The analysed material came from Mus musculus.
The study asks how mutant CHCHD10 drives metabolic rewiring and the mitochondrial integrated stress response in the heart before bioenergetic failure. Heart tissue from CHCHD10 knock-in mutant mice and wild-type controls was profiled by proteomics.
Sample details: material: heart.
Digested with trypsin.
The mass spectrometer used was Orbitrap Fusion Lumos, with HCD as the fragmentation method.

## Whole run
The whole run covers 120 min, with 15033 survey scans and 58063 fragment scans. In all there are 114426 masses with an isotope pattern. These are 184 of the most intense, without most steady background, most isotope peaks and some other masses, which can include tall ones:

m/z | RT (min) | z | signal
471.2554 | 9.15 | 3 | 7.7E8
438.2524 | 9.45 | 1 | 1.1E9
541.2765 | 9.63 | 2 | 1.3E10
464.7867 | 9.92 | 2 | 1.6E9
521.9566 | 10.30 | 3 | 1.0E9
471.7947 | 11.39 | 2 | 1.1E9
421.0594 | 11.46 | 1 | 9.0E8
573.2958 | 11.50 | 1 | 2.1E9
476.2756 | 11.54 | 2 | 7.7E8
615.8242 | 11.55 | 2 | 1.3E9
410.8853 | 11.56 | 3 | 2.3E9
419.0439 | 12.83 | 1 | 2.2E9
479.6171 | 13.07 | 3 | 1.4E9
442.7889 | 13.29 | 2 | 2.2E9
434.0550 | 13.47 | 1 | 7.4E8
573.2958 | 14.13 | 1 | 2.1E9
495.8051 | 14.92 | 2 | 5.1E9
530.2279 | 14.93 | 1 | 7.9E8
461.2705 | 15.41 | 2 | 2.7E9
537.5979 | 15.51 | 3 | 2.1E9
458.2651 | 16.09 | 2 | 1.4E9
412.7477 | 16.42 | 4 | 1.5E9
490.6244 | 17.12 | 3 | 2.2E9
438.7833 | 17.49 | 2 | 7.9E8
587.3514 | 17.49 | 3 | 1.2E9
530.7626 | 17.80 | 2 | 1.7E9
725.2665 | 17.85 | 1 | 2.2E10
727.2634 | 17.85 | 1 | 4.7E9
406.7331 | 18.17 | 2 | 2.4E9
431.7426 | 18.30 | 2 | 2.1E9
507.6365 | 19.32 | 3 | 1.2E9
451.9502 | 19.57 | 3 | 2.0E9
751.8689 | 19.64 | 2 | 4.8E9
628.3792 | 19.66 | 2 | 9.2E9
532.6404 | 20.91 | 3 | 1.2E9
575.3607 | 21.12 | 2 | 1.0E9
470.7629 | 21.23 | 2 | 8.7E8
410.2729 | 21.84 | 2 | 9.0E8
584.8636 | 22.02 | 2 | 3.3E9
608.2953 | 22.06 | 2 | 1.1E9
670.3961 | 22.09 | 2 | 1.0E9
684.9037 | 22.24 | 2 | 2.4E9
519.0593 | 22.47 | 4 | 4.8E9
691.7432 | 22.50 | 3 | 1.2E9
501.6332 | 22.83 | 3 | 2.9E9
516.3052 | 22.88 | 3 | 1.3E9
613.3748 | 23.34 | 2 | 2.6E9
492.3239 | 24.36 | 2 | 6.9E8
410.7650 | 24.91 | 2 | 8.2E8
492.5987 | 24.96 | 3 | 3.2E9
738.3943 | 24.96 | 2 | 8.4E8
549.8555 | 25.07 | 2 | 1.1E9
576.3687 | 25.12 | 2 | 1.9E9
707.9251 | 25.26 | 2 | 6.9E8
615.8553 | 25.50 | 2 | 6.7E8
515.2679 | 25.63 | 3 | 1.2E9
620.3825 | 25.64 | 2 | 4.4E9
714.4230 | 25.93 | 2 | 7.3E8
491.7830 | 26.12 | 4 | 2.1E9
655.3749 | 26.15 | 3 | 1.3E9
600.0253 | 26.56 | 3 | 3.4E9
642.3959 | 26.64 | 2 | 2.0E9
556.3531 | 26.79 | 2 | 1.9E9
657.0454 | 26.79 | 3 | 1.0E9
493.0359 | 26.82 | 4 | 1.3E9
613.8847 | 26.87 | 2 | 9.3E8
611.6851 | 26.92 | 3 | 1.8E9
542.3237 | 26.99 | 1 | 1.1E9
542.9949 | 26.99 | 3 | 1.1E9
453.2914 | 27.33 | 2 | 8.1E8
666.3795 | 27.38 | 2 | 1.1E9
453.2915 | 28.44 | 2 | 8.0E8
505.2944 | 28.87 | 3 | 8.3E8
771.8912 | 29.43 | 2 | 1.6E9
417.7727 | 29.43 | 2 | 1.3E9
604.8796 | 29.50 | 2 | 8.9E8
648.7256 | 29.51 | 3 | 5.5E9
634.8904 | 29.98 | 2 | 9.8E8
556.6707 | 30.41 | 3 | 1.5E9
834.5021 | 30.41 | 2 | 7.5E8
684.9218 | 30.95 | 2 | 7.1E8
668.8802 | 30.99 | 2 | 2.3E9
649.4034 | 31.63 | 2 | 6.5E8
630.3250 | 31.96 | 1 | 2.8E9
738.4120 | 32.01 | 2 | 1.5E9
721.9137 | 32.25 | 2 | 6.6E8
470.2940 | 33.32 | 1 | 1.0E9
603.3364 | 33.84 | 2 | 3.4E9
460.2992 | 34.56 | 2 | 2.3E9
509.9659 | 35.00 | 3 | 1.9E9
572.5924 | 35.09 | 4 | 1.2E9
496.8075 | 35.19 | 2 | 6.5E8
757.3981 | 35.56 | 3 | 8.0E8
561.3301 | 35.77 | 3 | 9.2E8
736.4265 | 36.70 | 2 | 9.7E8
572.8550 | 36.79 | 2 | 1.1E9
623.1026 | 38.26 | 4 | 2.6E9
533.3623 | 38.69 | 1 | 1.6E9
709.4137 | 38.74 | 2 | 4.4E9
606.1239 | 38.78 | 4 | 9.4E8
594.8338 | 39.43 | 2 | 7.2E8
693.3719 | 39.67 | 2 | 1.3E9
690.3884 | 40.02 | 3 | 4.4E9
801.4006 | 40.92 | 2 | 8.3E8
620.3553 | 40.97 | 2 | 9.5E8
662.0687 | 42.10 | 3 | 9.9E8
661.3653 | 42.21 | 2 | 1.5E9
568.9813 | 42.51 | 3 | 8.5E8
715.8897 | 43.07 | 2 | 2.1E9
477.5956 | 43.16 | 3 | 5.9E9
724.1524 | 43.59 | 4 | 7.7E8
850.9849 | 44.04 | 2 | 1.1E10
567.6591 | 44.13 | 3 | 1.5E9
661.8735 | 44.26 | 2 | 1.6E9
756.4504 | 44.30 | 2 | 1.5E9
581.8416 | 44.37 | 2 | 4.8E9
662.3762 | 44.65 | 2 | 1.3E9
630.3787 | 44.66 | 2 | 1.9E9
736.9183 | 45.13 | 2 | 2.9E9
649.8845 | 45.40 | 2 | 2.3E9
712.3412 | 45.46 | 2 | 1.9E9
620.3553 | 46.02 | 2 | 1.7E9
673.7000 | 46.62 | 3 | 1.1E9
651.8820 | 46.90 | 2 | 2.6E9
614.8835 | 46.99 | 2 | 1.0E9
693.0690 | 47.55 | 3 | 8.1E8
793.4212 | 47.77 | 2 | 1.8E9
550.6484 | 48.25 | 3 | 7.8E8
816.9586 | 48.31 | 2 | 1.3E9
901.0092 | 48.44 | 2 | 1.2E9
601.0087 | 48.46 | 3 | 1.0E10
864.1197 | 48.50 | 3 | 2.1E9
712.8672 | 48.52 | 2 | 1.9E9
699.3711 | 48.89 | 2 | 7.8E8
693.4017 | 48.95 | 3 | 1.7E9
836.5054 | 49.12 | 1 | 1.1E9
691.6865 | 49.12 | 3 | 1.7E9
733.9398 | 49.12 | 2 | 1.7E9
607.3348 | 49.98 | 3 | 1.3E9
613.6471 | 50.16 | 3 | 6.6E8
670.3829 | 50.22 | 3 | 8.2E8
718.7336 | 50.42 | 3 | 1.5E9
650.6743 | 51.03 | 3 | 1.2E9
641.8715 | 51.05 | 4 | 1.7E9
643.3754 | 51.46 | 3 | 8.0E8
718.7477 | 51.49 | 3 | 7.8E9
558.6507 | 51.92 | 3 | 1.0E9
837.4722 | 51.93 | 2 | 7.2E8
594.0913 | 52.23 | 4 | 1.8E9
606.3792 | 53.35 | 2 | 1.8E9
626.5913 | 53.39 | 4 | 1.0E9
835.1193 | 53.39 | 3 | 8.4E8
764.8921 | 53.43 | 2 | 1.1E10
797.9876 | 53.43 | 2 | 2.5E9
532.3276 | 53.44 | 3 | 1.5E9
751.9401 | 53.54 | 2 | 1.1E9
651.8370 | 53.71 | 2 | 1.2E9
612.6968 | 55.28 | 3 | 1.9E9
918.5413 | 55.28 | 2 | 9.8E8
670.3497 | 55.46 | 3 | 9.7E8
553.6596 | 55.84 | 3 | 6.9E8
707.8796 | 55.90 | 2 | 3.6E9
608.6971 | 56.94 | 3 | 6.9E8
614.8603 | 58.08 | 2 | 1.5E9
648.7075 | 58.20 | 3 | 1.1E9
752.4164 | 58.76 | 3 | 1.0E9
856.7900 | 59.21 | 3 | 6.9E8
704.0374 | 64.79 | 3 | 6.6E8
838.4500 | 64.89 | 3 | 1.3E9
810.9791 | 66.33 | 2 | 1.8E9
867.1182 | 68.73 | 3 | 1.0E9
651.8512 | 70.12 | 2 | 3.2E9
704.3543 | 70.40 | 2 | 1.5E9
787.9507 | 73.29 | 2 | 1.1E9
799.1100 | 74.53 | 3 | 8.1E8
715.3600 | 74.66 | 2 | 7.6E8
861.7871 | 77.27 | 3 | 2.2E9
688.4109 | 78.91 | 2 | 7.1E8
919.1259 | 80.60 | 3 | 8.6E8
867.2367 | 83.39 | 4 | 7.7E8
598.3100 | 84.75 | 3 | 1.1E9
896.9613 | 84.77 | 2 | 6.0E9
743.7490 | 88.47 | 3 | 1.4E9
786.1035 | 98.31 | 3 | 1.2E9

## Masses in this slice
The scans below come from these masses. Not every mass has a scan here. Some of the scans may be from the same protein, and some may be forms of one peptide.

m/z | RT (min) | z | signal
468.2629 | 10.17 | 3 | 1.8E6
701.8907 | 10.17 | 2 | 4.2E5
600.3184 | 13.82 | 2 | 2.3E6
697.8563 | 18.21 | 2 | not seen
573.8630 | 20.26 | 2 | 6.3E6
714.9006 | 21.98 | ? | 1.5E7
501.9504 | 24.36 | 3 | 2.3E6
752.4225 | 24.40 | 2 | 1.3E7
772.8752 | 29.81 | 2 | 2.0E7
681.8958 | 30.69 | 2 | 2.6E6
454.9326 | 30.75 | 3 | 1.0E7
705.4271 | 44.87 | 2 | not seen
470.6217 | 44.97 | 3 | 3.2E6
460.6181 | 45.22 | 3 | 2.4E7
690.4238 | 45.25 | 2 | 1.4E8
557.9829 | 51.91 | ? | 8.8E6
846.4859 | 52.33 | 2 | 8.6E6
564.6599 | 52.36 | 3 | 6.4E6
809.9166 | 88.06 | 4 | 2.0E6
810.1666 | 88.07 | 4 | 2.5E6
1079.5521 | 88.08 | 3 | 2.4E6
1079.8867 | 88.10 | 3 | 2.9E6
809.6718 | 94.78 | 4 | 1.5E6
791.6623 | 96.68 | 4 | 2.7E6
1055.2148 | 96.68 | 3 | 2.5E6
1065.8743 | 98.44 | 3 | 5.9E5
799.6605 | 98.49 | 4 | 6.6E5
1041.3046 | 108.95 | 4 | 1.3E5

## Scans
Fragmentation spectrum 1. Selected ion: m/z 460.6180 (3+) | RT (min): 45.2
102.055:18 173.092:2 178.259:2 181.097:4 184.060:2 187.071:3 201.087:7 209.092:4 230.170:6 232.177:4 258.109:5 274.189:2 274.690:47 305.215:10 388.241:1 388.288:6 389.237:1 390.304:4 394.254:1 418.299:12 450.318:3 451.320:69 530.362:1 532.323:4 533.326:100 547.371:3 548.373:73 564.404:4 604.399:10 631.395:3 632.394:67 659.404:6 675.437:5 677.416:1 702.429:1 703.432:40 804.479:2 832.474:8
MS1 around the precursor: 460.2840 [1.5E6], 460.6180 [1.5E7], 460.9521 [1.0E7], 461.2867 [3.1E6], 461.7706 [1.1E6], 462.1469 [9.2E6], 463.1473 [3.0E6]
Ion assignments: 102.06 -> imm. E, 173.09 -> internal AE-CO, 201.09 -> internal AE, 274.69 -> y2++, 305.22 -> intact tag, 390.30 -> a1+, 418.30 -> b1+, 451.32 -> y1+, 530.36 -> y2-H2O+, 533.33 -> b2+, 548.37 -> y2+, 604.40 -> a3+, 632.39 -> b3+, 659.40 -> y3-H2O+, 675.44 -> a4+, 677.42 -> y3+, 703.43 -> b4+, 804.48 -> a5+, 832.47 -> b5+
Putative IDs:
  (+304.21)-LDVAEPK(+304.21): secure

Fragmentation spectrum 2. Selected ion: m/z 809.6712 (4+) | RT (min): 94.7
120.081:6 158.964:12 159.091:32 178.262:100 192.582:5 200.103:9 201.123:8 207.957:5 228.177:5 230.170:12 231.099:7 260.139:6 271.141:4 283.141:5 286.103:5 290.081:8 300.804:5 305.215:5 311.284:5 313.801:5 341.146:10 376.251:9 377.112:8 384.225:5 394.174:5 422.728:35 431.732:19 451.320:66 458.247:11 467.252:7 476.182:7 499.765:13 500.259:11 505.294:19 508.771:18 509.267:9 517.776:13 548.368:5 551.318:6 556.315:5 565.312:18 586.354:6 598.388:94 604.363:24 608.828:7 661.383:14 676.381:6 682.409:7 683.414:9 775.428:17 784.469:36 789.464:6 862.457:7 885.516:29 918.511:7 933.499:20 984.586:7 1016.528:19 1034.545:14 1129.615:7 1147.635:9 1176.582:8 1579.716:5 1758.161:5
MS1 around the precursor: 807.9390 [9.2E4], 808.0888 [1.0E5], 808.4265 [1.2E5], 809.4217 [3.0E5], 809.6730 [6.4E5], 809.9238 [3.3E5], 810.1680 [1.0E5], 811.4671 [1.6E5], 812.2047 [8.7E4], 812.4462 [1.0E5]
Ion assignments: 120.08 -> imm. F, 159.09 -> imm. W, 200.10 -> internal AQ, 201.12 -> internal LS, 231.10 -> internal TE, 271.14 -> internal VGN, 290.08 -> internal C(+57.02)E, 305.22 -> intact tag, 376.25 -> b1+, 377.11 -> internal SC(+57.02)E, 384.23 -> y3-NH3++, 451.32 -> y1+, 476.18 -> internal SC(+57.02)EV, 505.29 -> b2+, 586.35 -> b3-H2O+, 598.39 -> y2+, 604.36 -> b3+, 661.38 -> b4+, 775.43 -> b5+, 784.47 -> y3+, 862.46 -> b6+, 885.52 -> y4+, 933.50 -> b7+, 984.59 -> y5+, 1016.53 -> b8-H2O+, 1034.55 -> b8+, 1129.62 -> b9-H2O+, 1147.64 -> b9+
Putative IDs:
  (+304.21)-AEVGNSATLSC(+57.02)EVAQAQTEVTWFK(+304.21) at M+1: probable

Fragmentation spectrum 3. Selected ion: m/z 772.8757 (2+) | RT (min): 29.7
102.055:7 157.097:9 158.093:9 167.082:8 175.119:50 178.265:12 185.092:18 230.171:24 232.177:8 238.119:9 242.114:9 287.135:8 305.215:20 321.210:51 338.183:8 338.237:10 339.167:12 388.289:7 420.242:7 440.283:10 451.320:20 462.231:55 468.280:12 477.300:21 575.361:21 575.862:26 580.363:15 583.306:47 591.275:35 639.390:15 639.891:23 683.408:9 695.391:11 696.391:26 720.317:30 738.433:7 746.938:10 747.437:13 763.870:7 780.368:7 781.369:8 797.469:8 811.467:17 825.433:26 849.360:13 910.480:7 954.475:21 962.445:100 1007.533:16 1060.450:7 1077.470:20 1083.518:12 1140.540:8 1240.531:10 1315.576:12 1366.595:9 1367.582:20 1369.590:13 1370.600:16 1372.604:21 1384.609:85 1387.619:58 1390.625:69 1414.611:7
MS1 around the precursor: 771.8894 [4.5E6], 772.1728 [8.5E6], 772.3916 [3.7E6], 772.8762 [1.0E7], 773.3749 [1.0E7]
Ion assignments: 102.06 -> imm. E, 158.09 -> y1-NH3+, 175.12 -> y1+, 287.14 -> y2-NH3+, 305.22 -> intact tag, 440.28 -> a1+, 462.23 -> y4+, 468.28 -> b1+, 583.31 -> b2+, 591.28 -> y5+, 696.39 -> b3+, 720.32 -> y6+, 763.87 -> p-H2O++, 825.43 -> b4+, 849.36 -> y7+, 954.48 -> b5+, 962.45 -> y8+, 1060.45 -> y9-NH3+, 1077.47 -> y9+, 1083.52 -> b6+, 1140.54 -> b7+
Putative IDs:
  (+304.21)-YDIEEEGTER: secure

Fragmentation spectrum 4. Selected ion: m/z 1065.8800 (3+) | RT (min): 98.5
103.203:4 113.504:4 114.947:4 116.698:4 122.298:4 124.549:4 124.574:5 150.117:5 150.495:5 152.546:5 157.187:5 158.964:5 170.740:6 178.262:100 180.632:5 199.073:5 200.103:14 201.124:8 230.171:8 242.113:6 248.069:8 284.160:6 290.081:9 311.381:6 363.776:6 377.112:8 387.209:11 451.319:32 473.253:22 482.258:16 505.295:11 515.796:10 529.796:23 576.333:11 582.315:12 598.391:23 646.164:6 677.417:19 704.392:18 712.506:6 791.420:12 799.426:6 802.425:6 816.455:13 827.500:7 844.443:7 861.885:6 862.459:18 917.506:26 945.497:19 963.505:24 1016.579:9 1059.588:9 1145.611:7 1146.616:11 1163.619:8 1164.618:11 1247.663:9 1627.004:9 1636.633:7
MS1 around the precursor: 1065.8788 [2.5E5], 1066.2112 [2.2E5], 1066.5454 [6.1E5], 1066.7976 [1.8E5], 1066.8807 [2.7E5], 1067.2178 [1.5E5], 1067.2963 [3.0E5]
Ion assignments: 200.10 -> internal AGA, 377.11 -> internal SC(+57.02)E, 451.32 -> y1+, 505.30 -> b2+, 576.33 -> b3+, 598.39 -> y2+, 704.39 -> b5+, 791.42 -> b6+, 799.43 -> y3-NH3+, 816.46 -> y3+, 844.44 -> b7-H2O+, 862.46 -> b7+, 917.51 -> y4+, 945.50 -> b8-H2O+, 963.51 -> b8+, 1016.58 -> y5+, 1145.61 -> y6+, 1163.62 -> b10+, 1164.62 -> b10+ 13C
Putative IDs:
  (+304.21)-AEAGASATLSC(+57.02)EVAQAQTEVTW(+31.99)FK(+304.21): probable

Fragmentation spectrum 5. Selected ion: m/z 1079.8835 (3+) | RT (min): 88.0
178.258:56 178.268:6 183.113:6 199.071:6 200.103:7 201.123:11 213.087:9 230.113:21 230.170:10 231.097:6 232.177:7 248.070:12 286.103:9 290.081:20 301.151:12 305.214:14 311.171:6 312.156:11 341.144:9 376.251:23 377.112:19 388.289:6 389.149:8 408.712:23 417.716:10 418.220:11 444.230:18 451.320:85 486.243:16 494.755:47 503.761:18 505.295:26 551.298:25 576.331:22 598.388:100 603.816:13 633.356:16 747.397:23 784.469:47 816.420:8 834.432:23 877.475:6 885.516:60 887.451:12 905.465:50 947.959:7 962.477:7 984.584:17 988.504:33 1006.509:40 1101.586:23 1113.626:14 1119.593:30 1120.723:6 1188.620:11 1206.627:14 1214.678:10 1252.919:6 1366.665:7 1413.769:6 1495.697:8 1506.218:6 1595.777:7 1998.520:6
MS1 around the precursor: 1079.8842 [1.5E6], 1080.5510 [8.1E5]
Ion assignments: 183.11 -> internal LS-H2O, 200.10 -> internal QA, 201.12 -> internal LS, 213.09 -> internal TE-H2O, 230.11 -> internal TQ, 231.10 -> internal TE, 248.07 -> internal SC(+57.02), 290.08 -> internal C(+57.02)E, 301.15 -> internal TQA, 305.21 -> intact tag, 376.25 -> b1+, 377.11 -> internal SC(+57.02)E, 389.15 -> internal C(+57.02)EV, 451.32 -> y1+, 505.30 -> b2+, 576.33 -> b3+, 598.39 -> y2+, 633.36 -> b4+, 747.40 -> b5+, 784.47 -> y3+, 816.42 -> b6-H2O+, 834.43 -> b6+, 877.48 -> a7+, 885.52 -> y4+, 887.45 -> b7-H2O+, 905.47 -> b7+, 984.58 -> y5+, 988.50 -> b8-H2O+, 1006.51 -> b8+, 1101.59 -> b9-H2O+, 1113.63 -> y6+, 1119.59 -> b9+, 1188.62 -> b10-H2O+, 1206.63 -> b10+, 1214.68 -> y7+, 1366.67 -> b11+, 1413.77 -> y9+, 1495.70 -> b12+
Putative IDs:
  (+304.21)-AEAGNSATLSC(+57.02)EVTQAQTEVTWFK(+304.21) at M+1: probable

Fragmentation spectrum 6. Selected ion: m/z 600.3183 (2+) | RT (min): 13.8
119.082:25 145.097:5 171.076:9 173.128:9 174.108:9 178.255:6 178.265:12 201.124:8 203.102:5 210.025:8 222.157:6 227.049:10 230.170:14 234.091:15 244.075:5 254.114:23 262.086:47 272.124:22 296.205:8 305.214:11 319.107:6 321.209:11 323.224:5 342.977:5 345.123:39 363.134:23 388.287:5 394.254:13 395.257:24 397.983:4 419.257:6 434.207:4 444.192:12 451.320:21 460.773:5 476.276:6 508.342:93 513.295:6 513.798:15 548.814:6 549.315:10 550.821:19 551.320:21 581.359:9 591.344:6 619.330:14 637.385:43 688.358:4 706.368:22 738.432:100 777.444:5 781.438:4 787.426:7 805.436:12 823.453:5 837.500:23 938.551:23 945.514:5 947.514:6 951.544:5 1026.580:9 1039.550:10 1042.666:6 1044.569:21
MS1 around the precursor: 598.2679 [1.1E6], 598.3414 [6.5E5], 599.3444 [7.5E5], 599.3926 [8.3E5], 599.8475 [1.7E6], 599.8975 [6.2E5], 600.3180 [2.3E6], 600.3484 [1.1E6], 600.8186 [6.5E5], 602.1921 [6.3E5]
Ion assignments: 173.13 -> internal TV-CO, 201.12 -> internal TV, 234.09 -> a2+, 244.08 -> b2-H2O+, 262.09 -> b2+, 305.21 -> intact tag, 345.12 -> b3-H2O+, 363.13 -> b3+, 419.26 -> y5++, 444.19 -> b4-H2O+, 451.32 -> y1+, 460.77 -> y6-H2O++, 508.34 -> y2+, 637.39 -> y3+, 738.43 -> y4+, 837.50 -> y5+, 938.55 -> y6+
Putative IDs:
  TC(+57.02)TVTEGK(+304.21): secure

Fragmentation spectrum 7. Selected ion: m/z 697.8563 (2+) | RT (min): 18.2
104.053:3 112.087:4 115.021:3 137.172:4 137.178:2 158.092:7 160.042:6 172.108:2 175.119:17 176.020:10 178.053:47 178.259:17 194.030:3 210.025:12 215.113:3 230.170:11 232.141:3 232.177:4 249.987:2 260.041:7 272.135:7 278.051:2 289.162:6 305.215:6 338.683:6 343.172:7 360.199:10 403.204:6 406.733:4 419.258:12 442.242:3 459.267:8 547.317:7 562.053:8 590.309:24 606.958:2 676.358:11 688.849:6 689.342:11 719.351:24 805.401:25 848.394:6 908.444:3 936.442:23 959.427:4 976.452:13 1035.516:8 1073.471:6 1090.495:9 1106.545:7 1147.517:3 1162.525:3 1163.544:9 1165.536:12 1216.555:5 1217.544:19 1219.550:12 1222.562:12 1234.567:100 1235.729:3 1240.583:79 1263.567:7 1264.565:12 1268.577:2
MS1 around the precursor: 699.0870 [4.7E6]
Ion assignments: 104.05 -> imm. M, 112.09 -> imm. R-NH3, 158.09 -> y1-NH3+, 175.12 -> y1+, 215.11 -> y2-NH3+, 232.14 -> y2+, 272.14 -> y3-NH3+, 289.16 -> y3+, 305.22 -> intact tag, 343.17 -> y4-NH3+, 360.20 -> y4+, 419.26 -> b1+, 442.24 -> y5-NH3+, 459.27 -> y5+, 547.32 -> b2+, 590.31 -> y6+, 676.36 -> b3+, 688.85 -> p-H2O++, 689.34 -> p-NH3++, 719.35 -> y7+, 805.40 -> b4+, 848.39 -> y8+, 908.44 -> a5+, 936.44 -> b5+, 959.43 -> y9-NH3+, 976.45 -> y9+, 1035.52 -> b6+, 1106.55 -> b7+
Putative IDs:
  (+304.21)-NQEEMVAGGR: secure

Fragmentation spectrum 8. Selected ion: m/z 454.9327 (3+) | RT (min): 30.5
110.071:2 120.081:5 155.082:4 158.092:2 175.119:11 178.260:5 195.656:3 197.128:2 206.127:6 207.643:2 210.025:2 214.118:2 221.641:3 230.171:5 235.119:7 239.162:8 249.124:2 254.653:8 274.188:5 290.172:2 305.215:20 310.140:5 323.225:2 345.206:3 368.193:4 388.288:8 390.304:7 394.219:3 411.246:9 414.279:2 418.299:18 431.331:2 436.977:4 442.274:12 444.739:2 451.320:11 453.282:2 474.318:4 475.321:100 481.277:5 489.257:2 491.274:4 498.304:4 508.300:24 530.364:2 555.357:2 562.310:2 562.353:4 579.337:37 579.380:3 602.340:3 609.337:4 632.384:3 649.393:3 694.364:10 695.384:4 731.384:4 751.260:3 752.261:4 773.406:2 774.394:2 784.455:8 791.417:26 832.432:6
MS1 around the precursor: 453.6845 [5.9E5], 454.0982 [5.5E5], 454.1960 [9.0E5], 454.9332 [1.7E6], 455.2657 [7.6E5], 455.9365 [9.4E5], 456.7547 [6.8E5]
Ion assignments: 110.07 -> imm. H, 155.08 -> internal GP, 158.09 -> y1-NH3+, 175.12 -> y1+, 206.13 -> y3++, 235.12 -> internal PH, 254.65 -> y4++, 274.19 -> y2+, 290.17 -> y5++, 305.22 -> intact tag, 310.14 -> internal PPD, 390.30 -> a1+, 394.22 -> y3-NH3+, 411.25 -> y3+, 418.30 -> b1+, 444.74 -> y8++, 475.32 -> b2+, 491.27 -> y4-NH3+, 508.30 -> y4+, 562.31 -> y5-NH3+, 579.34 -> y5+, 694.36 -> y6+, 773.41 -> y7-H2O+, 774.39 -> y7-NH3+, 784.46 -> b5+, 791.42 -> y7+
Putative IDs:
  (+304.21)-LGPPDAPHVR: secure

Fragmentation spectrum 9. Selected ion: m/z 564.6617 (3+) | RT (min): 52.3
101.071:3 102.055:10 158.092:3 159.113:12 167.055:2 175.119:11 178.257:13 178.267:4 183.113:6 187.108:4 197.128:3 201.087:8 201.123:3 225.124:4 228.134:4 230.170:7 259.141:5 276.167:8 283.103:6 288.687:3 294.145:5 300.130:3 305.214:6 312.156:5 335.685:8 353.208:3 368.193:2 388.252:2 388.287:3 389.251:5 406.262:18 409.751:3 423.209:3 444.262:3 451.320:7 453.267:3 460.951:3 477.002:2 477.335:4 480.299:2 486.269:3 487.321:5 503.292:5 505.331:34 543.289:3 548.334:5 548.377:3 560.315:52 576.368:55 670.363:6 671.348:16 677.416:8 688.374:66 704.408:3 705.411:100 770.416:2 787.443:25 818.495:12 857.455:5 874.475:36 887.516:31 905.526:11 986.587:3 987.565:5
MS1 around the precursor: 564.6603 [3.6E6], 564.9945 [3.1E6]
Ion assignments: 101.07 -> imm. Q, 102.06 -> imm. E, 158.09 -> y1-NH3+, 159.11 -> internal SV-CO, 175.12 -> y1+, 183.11 -> internal LS-H2O, 187.11 -> internal SV, 201.09 -> internal AE, 201.12 -> internal LS, 228.13 -> internal VQ, 259.14 -> y2-NH3+, 276.17 -> y2+, 300.13 -> internal QGN, 305.21 -> intact tag, 335.69 -> y6-H2O++, 389.25 -> y3+, 406.26 -> b1+, 477.34 -> a2+, 486.27 -> y4-NH3+, 487.32 -> b2-H2O+, 503.29 -> y4+, 505.33 -> b2+, 543.29 -> y5-NH3+, 548.38 -> a3+, 560.32 -> y5+, 576.37 -> b3+, 670.36 -> y6-H2O+, 671.35 -> y6-NH3+, 677.42 -> a4+, 688.37 -> y6+, 705.41 -> b4+, 770.42 -> y7-NH3+, 787.44 -> y7+, 818.50 -> b5+, 857.46 -> y8-NH3+, 874.48 -> y8+, 887.52 -> b6-H2O+, 905.53 -> b6+, 986.59 -> b7-H2O+, 987.57 -> y9+
Putative IDs:
  (+304.21)-TVAELSVQGNLTR: secure

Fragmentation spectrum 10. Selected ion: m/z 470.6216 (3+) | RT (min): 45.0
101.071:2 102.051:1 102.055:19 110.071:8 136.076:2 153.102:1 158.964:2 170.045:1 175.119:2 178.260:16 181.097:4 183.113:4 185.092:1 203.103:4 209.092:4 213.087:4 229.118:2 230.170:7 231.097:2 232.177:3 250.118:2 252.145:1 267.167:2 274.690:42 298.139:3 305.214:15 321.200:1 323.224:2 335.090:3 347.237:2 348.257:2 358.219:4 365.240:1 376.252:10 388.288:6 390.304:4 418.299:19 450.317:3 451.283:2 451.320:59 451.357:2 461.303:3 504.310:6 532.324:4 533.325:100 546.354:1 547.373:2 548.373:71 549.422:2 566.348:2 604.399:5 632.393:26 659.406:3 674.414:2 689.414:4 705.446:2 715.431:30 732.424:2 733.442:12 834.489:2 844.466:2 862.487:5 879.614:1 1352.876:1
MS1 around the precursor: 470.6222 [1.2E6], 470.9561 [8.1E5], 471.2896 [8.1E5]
Ion assignments: 102.06 -> imm. E, 203.10 -> internal TE-CO, 213.09 -> internal TE-H2O, 231.10 -> internal TE, 274.69 -> y2++, 305.21 -> intact tag, 390.30 -> a1+, 418.30 -> b1+, 451.32 -> y1+, 533.33 -> b2+, 548.37 -> y2+, 604.40 -> a3+, 632.39 -> b3+, 659.41 -> y3-H2O+, 705.45 -> a4+, 715.43 -> b4-H2O+, 733.44 -> b4+, 834.49 -> a5+, 844.47 -> b5-H2O+, 862.49 -> b5+
Putative IDs:
  (+304.21)-LDVTEPK(+304.21): probable

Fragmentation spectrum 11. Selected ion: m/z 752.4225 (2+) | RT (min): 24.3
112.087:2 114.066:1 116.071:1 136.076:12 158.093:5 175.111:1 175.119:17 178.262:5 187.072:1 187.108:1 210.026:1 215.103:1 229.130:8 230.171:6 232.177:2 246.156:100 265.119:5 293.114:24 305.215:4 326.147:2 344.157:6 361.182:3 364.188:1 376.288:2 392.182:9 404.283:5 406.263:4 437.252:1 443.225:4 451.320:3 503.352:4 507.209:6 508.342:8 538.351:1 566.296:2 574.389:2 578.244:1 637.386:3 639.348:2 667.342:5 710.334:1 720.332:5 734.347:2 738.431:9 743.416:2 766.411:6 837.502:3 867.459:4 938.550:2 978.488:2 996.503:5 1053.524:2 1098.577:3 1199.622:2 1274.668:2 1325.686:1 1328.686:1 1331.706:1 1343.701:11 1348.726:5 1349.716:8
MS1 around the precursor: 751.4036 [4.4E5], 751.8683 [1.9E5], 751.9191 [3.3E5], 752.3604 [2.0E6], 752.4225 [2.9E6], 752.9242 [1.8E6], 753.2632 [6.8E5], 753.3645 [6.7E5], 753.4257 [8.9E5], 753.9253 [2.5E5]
Against scan 6, this peptide measures about 304.21 Da heavier. Shared peaks include scan 6's y1+, y2+, y3+, y4+, y5+ and y6+. Shifted by that mass: scan 6's b2+ to 566.30, b3+ to 667.34.
Ion assignments: 305.22 -> intact tag, 406.26 -> b1+, 451.32 -> y1+, 508.34 -> y2+, 566.30 -> b2+, 637.39 -> y3+, 639.35 -> a3+, 667.34 -> b3+, 738.43 -> y4+, 743.42 -> p-H2O++, 766.41 -> b4+, 837.50 -> y5+, 867.46 -> b5+, 938.55 -> y6+, 978.49 -> b6-H2O+, 996.50 -> b6+, 1053.52 -> b7+, 1098.58 -> y7+
Putative IDs:
  (+304.21)-TC(+57.02)TVTEGK(+304.21): secure

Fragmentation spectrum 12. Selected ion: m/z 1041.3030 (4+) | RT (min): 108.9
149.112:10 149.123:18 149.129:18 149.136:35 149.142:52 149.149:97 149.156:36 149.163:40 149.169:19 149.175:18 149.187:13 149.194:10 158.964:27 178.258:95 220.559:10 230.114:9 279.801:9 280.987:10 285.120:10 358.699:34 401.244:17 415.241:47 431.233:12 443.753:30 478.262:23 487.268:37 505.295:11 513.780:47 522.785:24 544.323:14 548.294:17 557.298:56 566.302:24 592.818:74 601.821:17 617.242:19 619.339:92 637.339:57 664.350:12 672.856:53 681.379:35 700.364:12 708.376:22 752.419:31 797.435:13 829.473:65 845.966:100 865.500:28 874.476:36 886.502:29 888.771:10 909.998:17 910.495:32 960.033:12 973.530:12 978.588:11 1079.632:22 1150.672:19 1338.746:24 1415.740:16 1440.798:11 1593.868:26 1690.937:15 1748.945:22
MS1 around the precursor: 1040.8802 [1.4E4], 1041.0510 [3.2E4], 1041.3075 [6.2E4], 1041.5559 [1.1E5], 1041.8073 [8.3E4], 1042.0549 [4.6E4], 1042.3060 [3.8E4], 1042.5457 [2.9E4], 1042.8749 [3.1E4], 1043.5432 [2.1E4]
Ion assignments: 230.11 -> internal ASA, 431.23 -> y3+, 505.30 -> b2+, 544.32 -> y4+, 619.34 -> b3+, 664.35 -> y5-NH3+, 681.38 -> y5+, 752.42 -> y6+, 797.44 -> y15++, 829.47 -> b5+, 845.97 -> y16++, 865.50 -> y7+, 874.48 -> y17++, 886.50 -> b6+, 910.00 -> y18++, 910.50 -> y18++ 13C, 973.53 -> b7+, 978.59 -> y8+, 1079.63 -> y9+, 1150.67 -> y10+, 1338.75 -> y12+, 1415.74 -> b13+, 1593.87 -> y15+, 1690.94 -> y16+
Putative IDs:
  (+304.21)-AENPLGSASAAAALVVDSDAEVAGPPGTSTATLLAHLQQR at M+1: probable

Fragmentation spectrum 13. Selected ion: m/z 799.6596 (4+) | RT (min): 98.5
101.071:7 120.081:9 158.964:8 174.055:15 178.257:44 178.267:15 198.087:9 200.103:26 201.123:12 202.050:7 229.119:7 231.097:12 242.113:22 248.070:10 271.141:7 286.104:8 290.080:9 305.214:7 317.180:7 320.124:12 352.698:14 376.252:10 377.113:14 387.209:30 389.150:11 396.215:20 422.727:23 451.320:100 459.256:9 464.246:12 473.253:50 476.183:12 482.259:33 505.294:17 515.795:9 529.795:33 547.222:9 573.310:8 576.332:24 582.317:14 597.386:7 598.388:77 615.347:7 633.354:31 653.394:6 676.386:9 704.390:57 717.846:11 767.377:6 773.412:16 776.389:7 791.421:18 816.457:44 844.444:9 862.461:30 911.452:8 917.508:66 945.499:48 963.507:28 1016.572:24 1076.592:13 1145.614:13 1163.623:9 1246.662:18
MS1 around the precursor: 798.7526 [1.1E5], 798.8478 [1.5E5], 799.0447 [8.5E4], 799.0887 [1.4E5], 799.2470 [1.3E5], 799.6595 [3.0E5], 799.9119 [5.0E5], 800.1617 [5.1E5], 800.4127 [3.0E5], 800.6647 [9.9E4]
The same neutral mass as scan 4, at another charge and at about the same time. Recurring here: that scan's b8+, b10+, y1+, y2+, y3+, y4+, y5+ and y6+.
Ion assignments: 101.07 -> imm. Q, 120.08 -> imm. F, 200.10 -> internal AQ, 201.12 -> internal LS, 229.12 -> internal EV, 231.10 -> internal TE, 248.07 -> internal SC(+57.02), 271.14 -> internal AQA, 290.08 -> internal C(+57.02)E, 305.21 -> intact tag, 320.12 -> internal TW(+31.99), 376.25 -> b1+, 377.11 -> internal SC(+57.02)E, 389.15 -> internal C(+57.02)EV, 451.32 -> y1+, 459.26 -> y4++, 476.18 -> internal SC(+57.02)EV, 505.29 -> b2+, 573.31 -> y6++, 576.33 -> b3+, 598.39 -> y2+, 615.35 -> b4-H2O+, 633.35 -> b4+, 704.39 -> b5+, 773.41 -> b6-H2O+, 791.42 -> b6+, 816.46 -> y3+, 844.44 -> b7-H2O+, 862.46 -> b7+, 917.51 -> y4+, 945.50 -> b8-H2O+, 963.51 -> b8+, 1016.57 -> y5+, 1076.59 -> b9+, 1145.61 -> y6+, 1163.62 -> b10+, 1246.66 -> y7+
Putative IDs:
  (+304.21)-AEAGASATLSC(+57.02)EVAQAQTEVTW(+31.99)FK(+304.21): probable

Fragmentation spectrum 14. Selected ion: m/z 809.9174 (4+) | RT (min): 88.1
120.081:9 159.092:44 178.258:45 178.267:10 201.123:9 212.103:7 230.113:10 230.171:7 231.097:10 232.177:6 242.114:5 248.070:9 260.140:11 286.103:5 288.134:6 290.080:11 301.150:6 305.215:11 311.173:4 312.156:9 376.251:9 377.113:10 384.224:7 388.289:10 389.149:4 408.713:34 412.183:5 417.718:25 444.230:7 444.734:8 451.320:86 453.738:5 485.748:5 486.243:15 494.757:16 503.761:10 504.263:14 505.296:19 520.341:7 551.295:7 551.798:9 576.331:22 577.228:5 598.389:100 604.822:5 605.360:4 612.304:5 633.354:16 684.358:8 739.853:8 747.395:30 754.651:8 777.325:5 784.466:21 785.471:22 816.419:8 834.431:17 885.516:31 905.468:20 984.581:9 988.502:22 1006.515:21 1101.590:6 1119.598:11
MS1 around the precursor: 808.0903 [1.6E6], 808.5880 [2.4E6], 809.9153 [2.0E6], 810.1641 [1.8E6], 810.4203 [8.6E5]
Ion assignments: 120.08 -> imm. F, 159.09 -> imm. W, 201.12 -> internal LS, 212.10 -> internal TQ-H2O, 230.11 -> internal TQ, 231.10 -> internal TE, 248.07 -> internal SC(+57.02), 260.14 -> internal TW-CO, 288.13 -> internal TW, 290.08 -> internal C(+57.02)E, 301.15 -> internal TQA, 305.22 -> intact tag, 376.25 -> b1+, 377.11 -> internal SC(+57.02)E, 384.22 -> y3-NH3++, 389.15 -> internal C(+57.02)EV, 451.32 -> y1+, 505.30 -> b2+, 576.33 -> b3+, 598.39 -> y2+, 605.36 -> a4+, 633.35 -> b4+, 747.40 -> b5+, 784.47 -> y3+, 816.42 -> b6-H2O+, 834.43 -> b6+, 885.52 -> y4+, 905.47 -> b7+, 984.58 -> y5+, 988.50 -> b8-H2O+, 1006.52 -> b8+, 1101.59 -> b9-H2O+, 1119.60 -> b9+
Putative IDs:
  (+304.21)-AEAGNSATLSC(+57.02)EVTQAQTEVTWFK(+304.21): secure

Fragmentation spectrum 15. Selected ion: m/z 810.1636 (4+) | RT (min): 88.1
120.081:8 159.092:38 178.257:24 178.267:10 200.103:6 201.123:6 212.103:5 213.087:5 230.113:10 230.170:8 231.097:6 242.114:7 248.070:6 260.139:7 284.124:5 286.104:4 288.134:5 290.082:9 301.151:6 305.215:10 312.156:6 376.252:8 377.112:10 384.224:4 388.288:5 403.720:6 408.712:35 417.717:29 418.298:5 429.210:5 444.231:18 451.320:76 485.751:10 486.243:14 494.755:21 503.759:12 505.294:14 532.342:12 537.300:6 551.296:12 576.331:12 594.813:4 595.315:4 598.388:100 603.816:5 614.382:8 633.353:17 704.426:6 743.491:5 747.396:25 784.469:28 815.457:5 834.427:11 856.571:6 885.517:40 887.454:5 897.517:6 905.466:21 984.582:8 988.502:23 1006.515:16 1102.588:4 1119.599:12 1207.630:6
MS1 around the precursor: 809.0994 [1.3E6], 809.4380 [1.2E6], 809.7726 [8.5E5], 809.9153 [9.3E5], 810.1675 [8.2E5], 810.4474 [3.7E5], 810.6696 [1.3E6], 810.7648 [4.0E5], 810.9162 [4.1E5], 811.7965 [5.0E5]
Ion assignments: 120.08 -> imm. F, 159.09 -> imm. W, 200.10 -> internal QA, 201.12 -> internal LS, 212.10 -> internal TQ-H2O, 213.09 -> internal TE-H2O, 230.11 -> internal TQ, 231.10 -> internal TE, 248.07 -> internal SC(+57.02), 260.14 -> internal TW-CO, 288.13 -> internal TW, 290.08 -> internal C(+57.02)E, 301.15 -> internal TQA, 305.22 -> intact tag, 376.25 -> b1+, 377.11 -> internal SC(+57.02)E, 384.22 -> y3-NH3++, 429.21 -> internal TQAQ, 451.32 -> y1+, 505.29 -> b2+, 576.33 -> b3+, 598.39 -> y2+, 633.35 -> b4+, 747.40 -> b5+, 784.47 -> y3+, 834.43 -> b6+, 885.52 -> y4+, 887.45 -> b7-H2O+, 905.47 -> b7+, 984.58 -> y5+, 988.50 -> b8-H2O+, 1006.52 -> b8+, 1119.60 -> b9+
Putative IDs:
  (+304.21)-AEAGNSATLSC(+57.02)EVTQAQTEVTWFK(+304.21) at M+1: uncertain
  (+304.21)-AEAGNSATLSC(+57.02)EVTQAQ(+0.98)TEVTWFK(+304.21): outside chance
  (+304.21)-AEAGNSATLSC(+57.02)EVTQ(+0.98)AQTEVTWFK(+304.21): outside chance
Either deamidation, or the instrument picked a heavier isotope.

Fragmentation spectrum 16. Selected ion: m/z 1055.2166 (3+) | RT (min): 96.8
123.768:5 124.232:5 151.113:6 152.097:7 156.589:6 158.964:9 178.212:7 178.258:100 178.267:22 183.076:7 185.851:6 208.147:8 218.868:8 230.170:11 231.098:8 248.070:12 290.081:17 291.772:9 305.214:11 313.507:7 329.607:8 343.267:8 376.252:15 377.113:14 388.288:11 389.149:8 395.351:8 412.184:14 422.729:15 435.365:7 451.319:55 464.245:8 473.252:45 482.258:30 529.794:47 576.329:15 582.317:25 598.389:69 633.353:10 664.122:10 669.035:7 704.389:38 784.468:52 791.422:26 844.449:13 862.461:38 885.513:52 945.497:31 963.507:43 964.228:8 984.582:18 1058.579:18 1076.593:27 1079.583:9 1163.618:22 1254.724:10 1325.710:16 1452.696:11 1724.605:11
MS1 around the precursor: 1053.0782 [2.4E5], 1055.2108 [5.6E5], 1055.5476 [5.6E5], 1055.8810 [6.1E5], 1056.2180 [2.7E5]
Relative to scan 13, the neutral mass is about 31.98 Da lighter. Shared peaks include scan 13's b5+, b6+, b7+, b8+, b9+, b10+, y1+ and y2+. Moved by the same mass: that scan's y3+ to 784.47, y4+ to 885.51, y5+ to 984.58.
Ion assignments: 231.10 -> internal TE, 248.07 -> internal SC(+57.02), 290.08 -> internal C(+57.02)E, 305.21 -> intact tag, 376.25 -> b1+, 377.11 -> internal SC(+57.02)E, 389.15 -> internal C(+57.02)EV, 451.32 -> y1+, 576.33 -> b3+, 598.39 -> y2+, 633.35 -> b4+, 704.39 -> b5+, 784.47 -> y3+, 791.42 -> b6+, 844.45 -> b7-H2O+, 862.46 -> b7+, 885.51 -> y4+, 945.50 -> b8-H2O+, 963.51 -> b8+, 984.58 -> y5+, 1058.58 -> b9-H2O+, 1076.59 -> b9+, 1163.62 -> b10+, 1325.71 -> y8-NH3+, 1452.70 -> b12+
Putative IDs:
  (+304.21)-AEAGASATLSC(+57.02)EVAQAQTEVTWFK(+304.21): secure

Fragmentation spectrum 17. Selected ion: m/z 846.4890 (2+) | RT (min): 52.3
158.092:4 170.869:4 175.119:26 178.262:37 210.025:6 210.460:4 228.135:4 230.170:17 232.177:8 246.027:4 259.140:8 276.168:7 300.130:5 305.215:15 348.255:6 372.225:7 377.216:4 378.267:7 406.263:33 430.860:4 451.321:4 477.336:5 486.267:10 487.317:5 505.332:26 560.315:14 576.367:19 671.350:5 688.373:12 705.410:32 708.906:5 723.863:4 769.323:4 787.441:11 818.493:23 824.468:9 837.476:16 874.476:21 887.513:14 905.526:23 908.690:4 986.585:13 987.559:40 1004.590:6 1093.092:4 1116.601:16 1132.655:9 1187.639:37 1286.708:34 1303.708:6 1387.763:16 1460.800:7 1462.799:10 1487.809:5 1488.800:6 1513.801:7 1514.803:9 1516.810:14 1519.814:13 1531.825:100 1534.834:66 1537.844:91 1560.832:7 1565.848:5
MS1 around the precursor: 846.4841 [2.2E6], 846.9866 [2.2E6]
Same neutral mass as scan 9, in a different charge state and at about the same time. Recurring here: scan 9's b6+, y1+, y2+, y5+, y6+, y7+, y8+ and y9+.
Ion assignments: 158.09 -> y1-NH3+, 175.12 -> y1+, 228.14 -> internal VQ, 259.14 -> y2-NH3+, 276.17 -> y2+, 300.13 -> internal QGN, 305.22 -> intact tag, 372.23 -> y3-NH3+, 378.27 -> a1+, 406.26 -> b1+, 477.34 -> a2+, 486.27 -> y4-NH3+, 487.32 -> b2-H2O+, 505.33 -> b2+, 560.32 -> y5+, 576.37 -> b3+, 671.35 -> y6-NH3+, 688.37 -> y6+, 705.41 -> b4+, 787.44 -> y7+, 818.49 -> b5+, 837.48 -> p-H2O++, 874.48 -> y8+, 887.51 -> b6-H2O+, 905.53 -> b6+, 986.59 -> b7-H2O+, 987.56 -> y9+, 1004.59 -> b7+, 1116.60 -> y10+, 1132.66 -> b8+, 1187.64 -> y11+, 1286.71 -> y12+, 1303.71 -> b10+
Putative IDs:
  (+304.21)-TVAELSVQGNLTR: secure

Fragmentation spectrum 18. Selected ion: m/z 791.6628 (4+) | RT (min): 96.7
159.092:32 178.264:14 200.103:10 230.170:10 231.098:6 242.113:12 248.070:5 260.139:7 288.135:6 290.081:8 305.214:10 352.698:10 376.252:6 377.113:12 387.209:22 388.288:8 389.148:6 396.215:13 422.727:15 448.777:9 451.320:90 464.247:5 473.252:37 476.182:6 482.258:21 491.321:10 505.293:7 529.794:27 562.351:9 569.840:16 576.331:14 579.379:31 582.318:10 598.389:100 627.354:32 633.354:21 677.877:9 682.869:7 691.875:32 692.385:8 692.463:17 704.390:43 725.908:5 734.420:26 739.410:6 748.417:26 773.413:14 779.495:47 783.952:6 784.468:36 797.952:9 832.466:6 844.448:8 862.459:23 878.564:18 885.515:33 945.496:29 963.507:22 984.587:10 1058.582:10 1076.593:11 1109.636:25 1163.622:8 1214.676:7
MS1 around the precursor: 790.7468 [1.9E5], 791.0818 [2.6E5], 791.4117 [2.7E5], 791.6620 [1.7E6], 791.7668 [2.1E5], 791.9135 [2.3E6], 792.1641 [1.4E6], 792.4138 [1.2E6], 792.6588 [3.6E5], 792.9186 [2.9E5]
The same neutral mass as scan 16, in a different charge state and at about the same time. Recurring here: that scan's b8+, b9+, b10+, y1+, y2+, y3+, y4+ and y5+.
Ion assignments: 159.09 -> imm. W, 200.10 -> internal AQ, 231.10 -> internal TE, 248.07 -> internal SC(+57.02), 260.14 -> internal TW-CO, 288.14 -> internal TW, 290.08 -> internal C(+57.02)E, 305.21 -> intact tag, 376.25 -> b1+, 377.11 -> internal SC(+57.02)E, 389.15 -> internal C(+57.02)EV, 451.32 -> y1+, 476.18 -> internal SC(+57.02)EV, 505.29 -> b2+, 576.33 -> b3+, 598.39 -> y2+, 633.35 -> b4+, 704.39 -> b5+, 773.41 -> b6-H2O+, 784.47 -> y3+, 844.45 -> b7-H2O+, 862.46 -> b7+, 885.52 -> y4+, 945.50 -> b8-H2O+, 963.51 -> b8+, 984.59 -> y5+, 1058.58 -> b9-H2O+, 1076.59 -> b9+, 1163.62 -> b10+, 1214.68 -> y7+
Putative IDs:
  (+304.21)-AEAGASATLSC(+57.02)EVAQAQTEVTWFK(+304.21): secure

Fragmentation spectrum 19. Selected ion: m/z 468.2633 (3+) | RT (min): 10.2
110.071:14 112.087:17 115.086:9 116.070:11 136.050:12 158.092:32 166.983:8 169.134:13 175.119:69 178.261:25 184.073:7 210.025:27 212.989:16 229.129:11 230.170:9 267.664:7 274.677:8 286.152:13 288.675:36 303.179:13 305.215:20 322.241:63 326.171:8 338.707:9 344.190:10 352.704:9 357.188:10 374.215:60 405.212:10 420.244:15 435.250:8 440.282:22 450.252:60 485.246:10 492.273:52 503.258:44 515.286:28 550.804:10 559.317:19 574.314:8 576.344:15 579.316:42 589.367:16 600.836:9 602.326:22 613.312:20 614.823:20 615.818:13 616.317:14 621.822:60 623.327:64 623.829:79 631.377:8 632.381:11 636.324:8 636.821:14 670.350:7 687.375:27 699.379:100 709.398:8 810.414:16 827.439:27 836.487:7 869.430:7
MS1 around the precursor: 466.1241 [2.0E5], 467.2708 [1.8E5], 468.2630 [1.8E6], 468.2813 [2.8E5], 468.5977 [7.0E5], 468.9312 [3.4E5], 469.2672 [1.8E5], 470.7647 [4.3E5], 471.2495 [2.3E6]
Ion assignments: 112.09 -> imm. R-NH3, 158.09 -> y1-NH3+, 175.12 -> y1+, 229.13 -> y2-NH3+, 286.15 -> y3-NH3+, 288.68 -> b2++, 303.18 -> y3+, 305.22 -> intact tag, 326.17 -> internal PVE, 344.19 -> b3-NH3++, 352.70 -> b3++, 357.19 -> y4-NH3+, 374.22 -> y4+, 420.24 -> b1+, 485.25 -> y5-H2O+, 492.27 -> y9++, 503.26 -> y5+, 515.29 -> b6++, 550.80 -> b7++, 559.32 -> b2-NH3+, 576.34 -> b2+, 579.32 -> b8++, 602.33 -> y6+, 687.38 -> b3-NH3+, 699.38 -> y7+, 810.41 -> y8-NH3+, 827.44 -> y8+
Putative IDs:
  (+304.21)-DRQPVEAGAR: secure

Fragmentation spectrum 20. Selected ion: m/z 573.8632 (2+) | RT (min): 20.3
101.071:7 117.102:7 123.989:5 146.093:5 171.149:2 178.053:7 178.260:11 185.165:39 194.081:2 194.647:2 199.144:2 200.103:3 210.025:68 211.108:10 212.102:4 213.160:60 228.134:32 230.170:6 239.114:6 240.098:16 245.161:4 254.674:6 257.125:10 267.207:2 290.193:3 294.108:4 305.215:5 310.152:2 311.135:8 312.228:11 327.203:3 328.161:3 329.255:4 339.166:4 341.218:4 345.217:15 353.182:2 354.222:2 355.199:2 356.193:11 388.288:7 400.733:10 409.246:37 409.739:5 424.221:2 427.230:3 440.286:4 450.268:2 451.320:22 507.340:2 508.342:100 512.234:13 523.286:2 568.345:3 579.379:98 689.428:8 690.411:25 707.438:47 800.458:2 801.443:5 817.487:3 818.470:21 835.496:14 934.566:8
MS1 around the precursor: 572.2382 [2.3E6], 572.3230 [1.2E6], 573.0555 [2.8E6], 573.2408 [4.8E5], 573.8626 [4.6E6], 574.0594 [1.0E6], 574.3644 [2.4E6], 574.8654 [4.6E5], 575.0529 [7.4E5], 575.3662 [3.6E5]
Ion assignments: 101.07 -> imm. Q, 171.15 -> internal VV-CO, 185.17 -> a2+, 199.14 -> internal VV, 200.10 -> internal QA, 213.16 -> b2+, 228.13 -> internal VQ, 257.13 -> internal QQ, 305.22 -> intact tag, 312.23 -> b3+, 327.20 -> internal VVQ, 328.16 -> internal QQA, 354.22 -> y4++, 356.19 -> internal VQQ, 409.74 -> y5-NH3++, 427.23 -> internal VQQA, 440.29 -> b4+, 451.32 -> y1+, 508.34 -> y2+, 568.35 -> b5+, 579.38 -> y3+, 689.43 -> y4-H2O+, 690.41 -> y4-NH3+, 707.44 -> y4+, 818.47 -> y5-NH3+, 835.50 -> y5+, 934.57 -> y6+
Putative IDs:
  LVVQQAGK(+304.21): secure

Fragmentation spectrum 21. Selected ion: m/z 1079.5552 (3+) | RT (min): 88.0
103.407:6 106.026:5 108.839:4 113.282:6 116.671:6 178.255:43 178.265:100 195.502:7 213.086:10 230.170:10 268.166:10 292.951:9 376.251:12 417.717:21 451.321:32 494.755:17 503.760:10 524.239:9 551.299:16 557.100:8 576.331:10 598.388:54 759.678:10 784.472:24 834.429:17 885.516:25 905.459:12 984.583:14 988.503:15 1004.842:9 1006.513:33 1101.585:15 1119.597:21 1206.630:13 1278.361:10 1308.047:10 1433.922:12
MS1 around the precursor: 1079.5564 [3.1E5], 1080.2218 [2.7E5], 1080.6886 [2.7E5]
Same neutral mass as scan 14, in a different charge state and at about the same time. Shared peaks include that scan's b7+, b8+, b9+, y1+, y2+, y3+, y4+ and y5+.
Ion assignments: 376.25 -> b1+, 451.32 -> y1+, 576.33 -> b3+, 598.39 -> y2+, 784.47 -> y3+, 834.43 -> b6+, 885.52 -> y4+, 905.46 -> b7+, 984.58 -> y5+, 988.50 -> b8-H2O+, 1006.51 -> b8+, 1101.59 -> b9-H2O+, 1119.60 -> b9+, 1206.63 -> b10+
Putative IDs:
  (+304.21)-AEAGNSATLSC(+57.02)EVTQAQTEVTWFK(+304.21): secure

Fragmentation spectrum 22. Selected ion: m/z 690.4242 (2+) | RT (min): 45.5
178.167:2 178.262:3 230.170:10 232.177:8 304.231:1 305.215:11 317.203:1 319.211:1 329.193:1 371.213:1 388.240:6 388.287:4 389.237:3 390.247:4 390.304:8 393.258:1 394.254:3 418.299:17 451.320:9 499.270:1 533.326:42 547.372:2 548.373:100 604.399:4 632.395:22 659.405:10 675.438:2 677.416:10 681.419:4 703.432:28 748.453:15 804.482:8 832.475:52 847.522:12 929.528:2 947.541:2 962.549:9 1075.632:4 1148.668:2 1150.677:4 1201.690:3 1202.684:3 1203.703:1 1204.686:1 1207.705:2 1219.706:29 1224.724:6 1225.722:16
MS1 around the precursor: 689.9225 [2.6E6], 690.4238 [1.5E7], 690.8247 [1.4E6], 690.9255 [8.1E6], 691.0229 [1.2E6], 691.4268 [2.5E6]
The same neutral mass as scan 1, in a different charge state and at about the same time. Shared peaks include scan 1's b1+, b2+, b3+, b4+, b5+, y1+, y2+ and y3+.
Ion assignments: 305.22 -> intact tag, 390.30 -> a1+, 418.30 -> b1+, 451.32 -> y1+, 533.33 -> b2+, 548.37 -> y2+, 604.40 -> a3+, 632.40 -> b3+, 659.41 -> y3-H2O+, 675.44 -> a4+, 677.42 -> y3+, 681.42 -> p-H2O++, 703.43 -> b4+, 748.45 -> y4+, 804.48 -> a5+, 832.48 -> b5+, 847.52 -> y5+, 929.53 -> b6+, 962.55 -> y6+
Putative IDs:
  (+304.21)-LDVAEPK(+304.21): secure

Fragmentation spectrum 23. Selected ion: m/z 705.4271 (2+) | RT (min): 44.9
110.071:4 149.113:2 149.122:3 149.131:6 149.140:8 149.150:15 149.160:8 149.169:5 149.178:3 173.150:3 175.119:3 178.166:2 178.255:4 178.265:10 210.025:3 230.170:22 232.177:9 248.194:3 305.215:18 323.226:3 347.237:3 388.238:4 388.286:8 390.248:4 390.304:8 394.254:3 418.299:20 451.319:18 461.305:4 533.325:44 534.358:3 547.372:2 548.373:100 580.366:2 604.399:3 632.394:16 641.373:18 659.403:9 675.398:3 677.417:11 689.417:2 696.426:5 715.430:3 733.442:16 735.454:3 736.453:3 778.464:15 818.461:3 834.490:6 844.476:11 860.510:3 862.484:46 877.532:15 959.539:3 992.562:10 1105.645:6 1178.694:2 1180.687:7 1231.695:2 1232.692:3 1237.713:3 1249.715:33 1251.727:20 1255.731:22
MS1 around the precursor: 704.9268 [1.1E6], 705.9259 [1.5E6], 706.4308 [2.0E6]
The same neutral mass as scan 10, in a different charge state and at about the same time. Recurring here: that scan's b1+, b2+, b3+, b4+, b5+, y1+ and y2+.
Ion assignments: 305.22 -> intact tag, 390.30 -> a1+, 418.30 -> b1+, 451.32 -> y1+, 533.33 -> b2+, 548.37 -> y2+, 604.40 -> a3+, 632.39 -> b3+, 659.40 -> y3-H2O+, 677.42 -> y3+, 696.43 -> p-H2O++, 715.43 -> b4-H2O+, 733.44 -> b4+, 778.46 -> y4+, 834.49 -> a5+, 844.48 -> b5-H2O+, 860.51 -> y5-NH3+, 862.48 -> b5+, 877.53 -> y5+, 959.54 -> b6+, 992.56 -> y6+
Putative IDs:
  (+304.21)-LDVTEPK(+304.21): secure

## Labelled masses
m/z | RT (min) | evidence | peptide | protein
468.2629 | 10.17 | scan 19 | (+304.21)-DRQPVEAGAR | Obscn
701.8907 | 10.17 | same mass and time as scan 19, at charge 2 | (+304.21)-DRQPVEAGAR | Obscn
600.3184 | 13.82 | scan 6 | TC(+57.02)TVTEGK(+304.21) | Obscn
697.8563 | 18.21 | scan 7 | (+304.21)-NQEEMVAGGR | Obscn
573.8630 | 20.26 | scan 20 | LVVQQAGK(+304.21) | Obscn
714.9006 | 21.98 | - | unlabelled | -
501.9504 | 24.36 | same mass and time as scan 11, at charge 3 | (+304.21)-TC(+57.02)TVTEGK(+304.21) | Obscn
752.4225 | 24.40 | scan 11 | (+304.21)-TC(+57.02)TVTEGK(+304.21) | Obscn
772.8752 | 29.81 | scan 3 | (+304.21)-YDIEEEGTER | Obscn
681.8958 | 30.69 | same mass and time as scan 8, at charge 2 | (+304.21)-LGPPDAPHVR | Obscn
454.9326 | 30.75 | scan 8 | (+304.21)-LGPPDAPHVR | Obscn
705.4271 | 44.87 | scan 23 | (+304.21)-LDVTEPK(+304.21) | Obscn
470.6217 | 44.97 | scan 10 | (+304.21)-LDVTEPK(+304.21) | Obscn
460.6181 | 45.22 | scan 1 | (+304.21)-LDVAEPK(+304.21) | Obscn
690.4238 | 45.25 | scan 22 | (+304.21)-LDVAEPK(+304.21) | Obscn
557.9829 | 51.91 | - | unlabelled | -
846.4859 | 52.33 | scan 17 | (+304.21)-TVAELSVQGNLTR | Obscn
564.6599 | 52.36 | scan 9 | (+304.21)-TVAELSVQGNLTR | Obscn
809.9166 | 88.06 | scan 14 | (+304.21)-AEAGNSATLSC(+57.02)EVTQAQTEVTWFK(+304.21) | Obscn
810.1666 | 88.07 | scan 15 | (+304.21)-AEAGNSATLSC(+57.02)EVTQAQTEVTWFK(+304.21) at M+1 (uncertain) | Obscn
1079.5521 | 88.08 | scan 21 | (+304.21)-AEAGNSATLSC(+57.02)EVTQAQTEVTWFK(+304.21) | Obscn
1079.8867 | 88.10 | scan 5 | (+304.21)-AEAGNSATLSC(+57.02)EVTQAQTEVTWFK(+304.21) at M+1 | Obscn
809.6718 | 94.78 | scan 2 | (+304.21)-AEVGNSATLSC(+57.02)EVAQAQTEVTWFK(+304.21) at M+1 | Obscn
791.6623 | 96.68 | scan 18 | (+304.21)-AEAGASATLSC(+57.02)EVAQAQTEVTWFK(+304.21) | Obscn
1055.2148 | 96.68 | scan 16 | (+304.21)-AEAGASATLSC(+57.02)EVAQAQTEVTWFK(+304.21) | Obscn
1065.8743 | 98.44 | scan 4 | (+304.21)-AEAGASATLSC(+57.02)EVAQAQTEVTW(+31.99)FK(+304.21) | Obscn
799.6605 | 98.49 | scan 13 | (+304.21)-AEAGASATLSC(+57.02)EVAQAQTEVTW(+31.99)FK(+304.21) | Obscn
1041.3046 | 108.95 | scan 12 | (+304.21)-AENPLGSASAAAALVVDSDAEVAGPPGTSTATLLAHLQQR at M+1 | Obscn

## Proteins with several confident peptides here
- Scans 1, 2, 3, 4, 5, 6, 7, 8, 9, 10, 11, 12, 13, 14, 15, 16, 17, 18, 19, 20, 21, 22 and 23: 13 peptides of Obscurin (Obscn, A2AAJ9). These scans cover residues 45-54, 149-158, 185-224, 244-251, 376-385, 410-422, 454-463, 875-898, 920-927, 946-952, 967-990, 1130-1136 and 1151-1174 of its 8886 residues.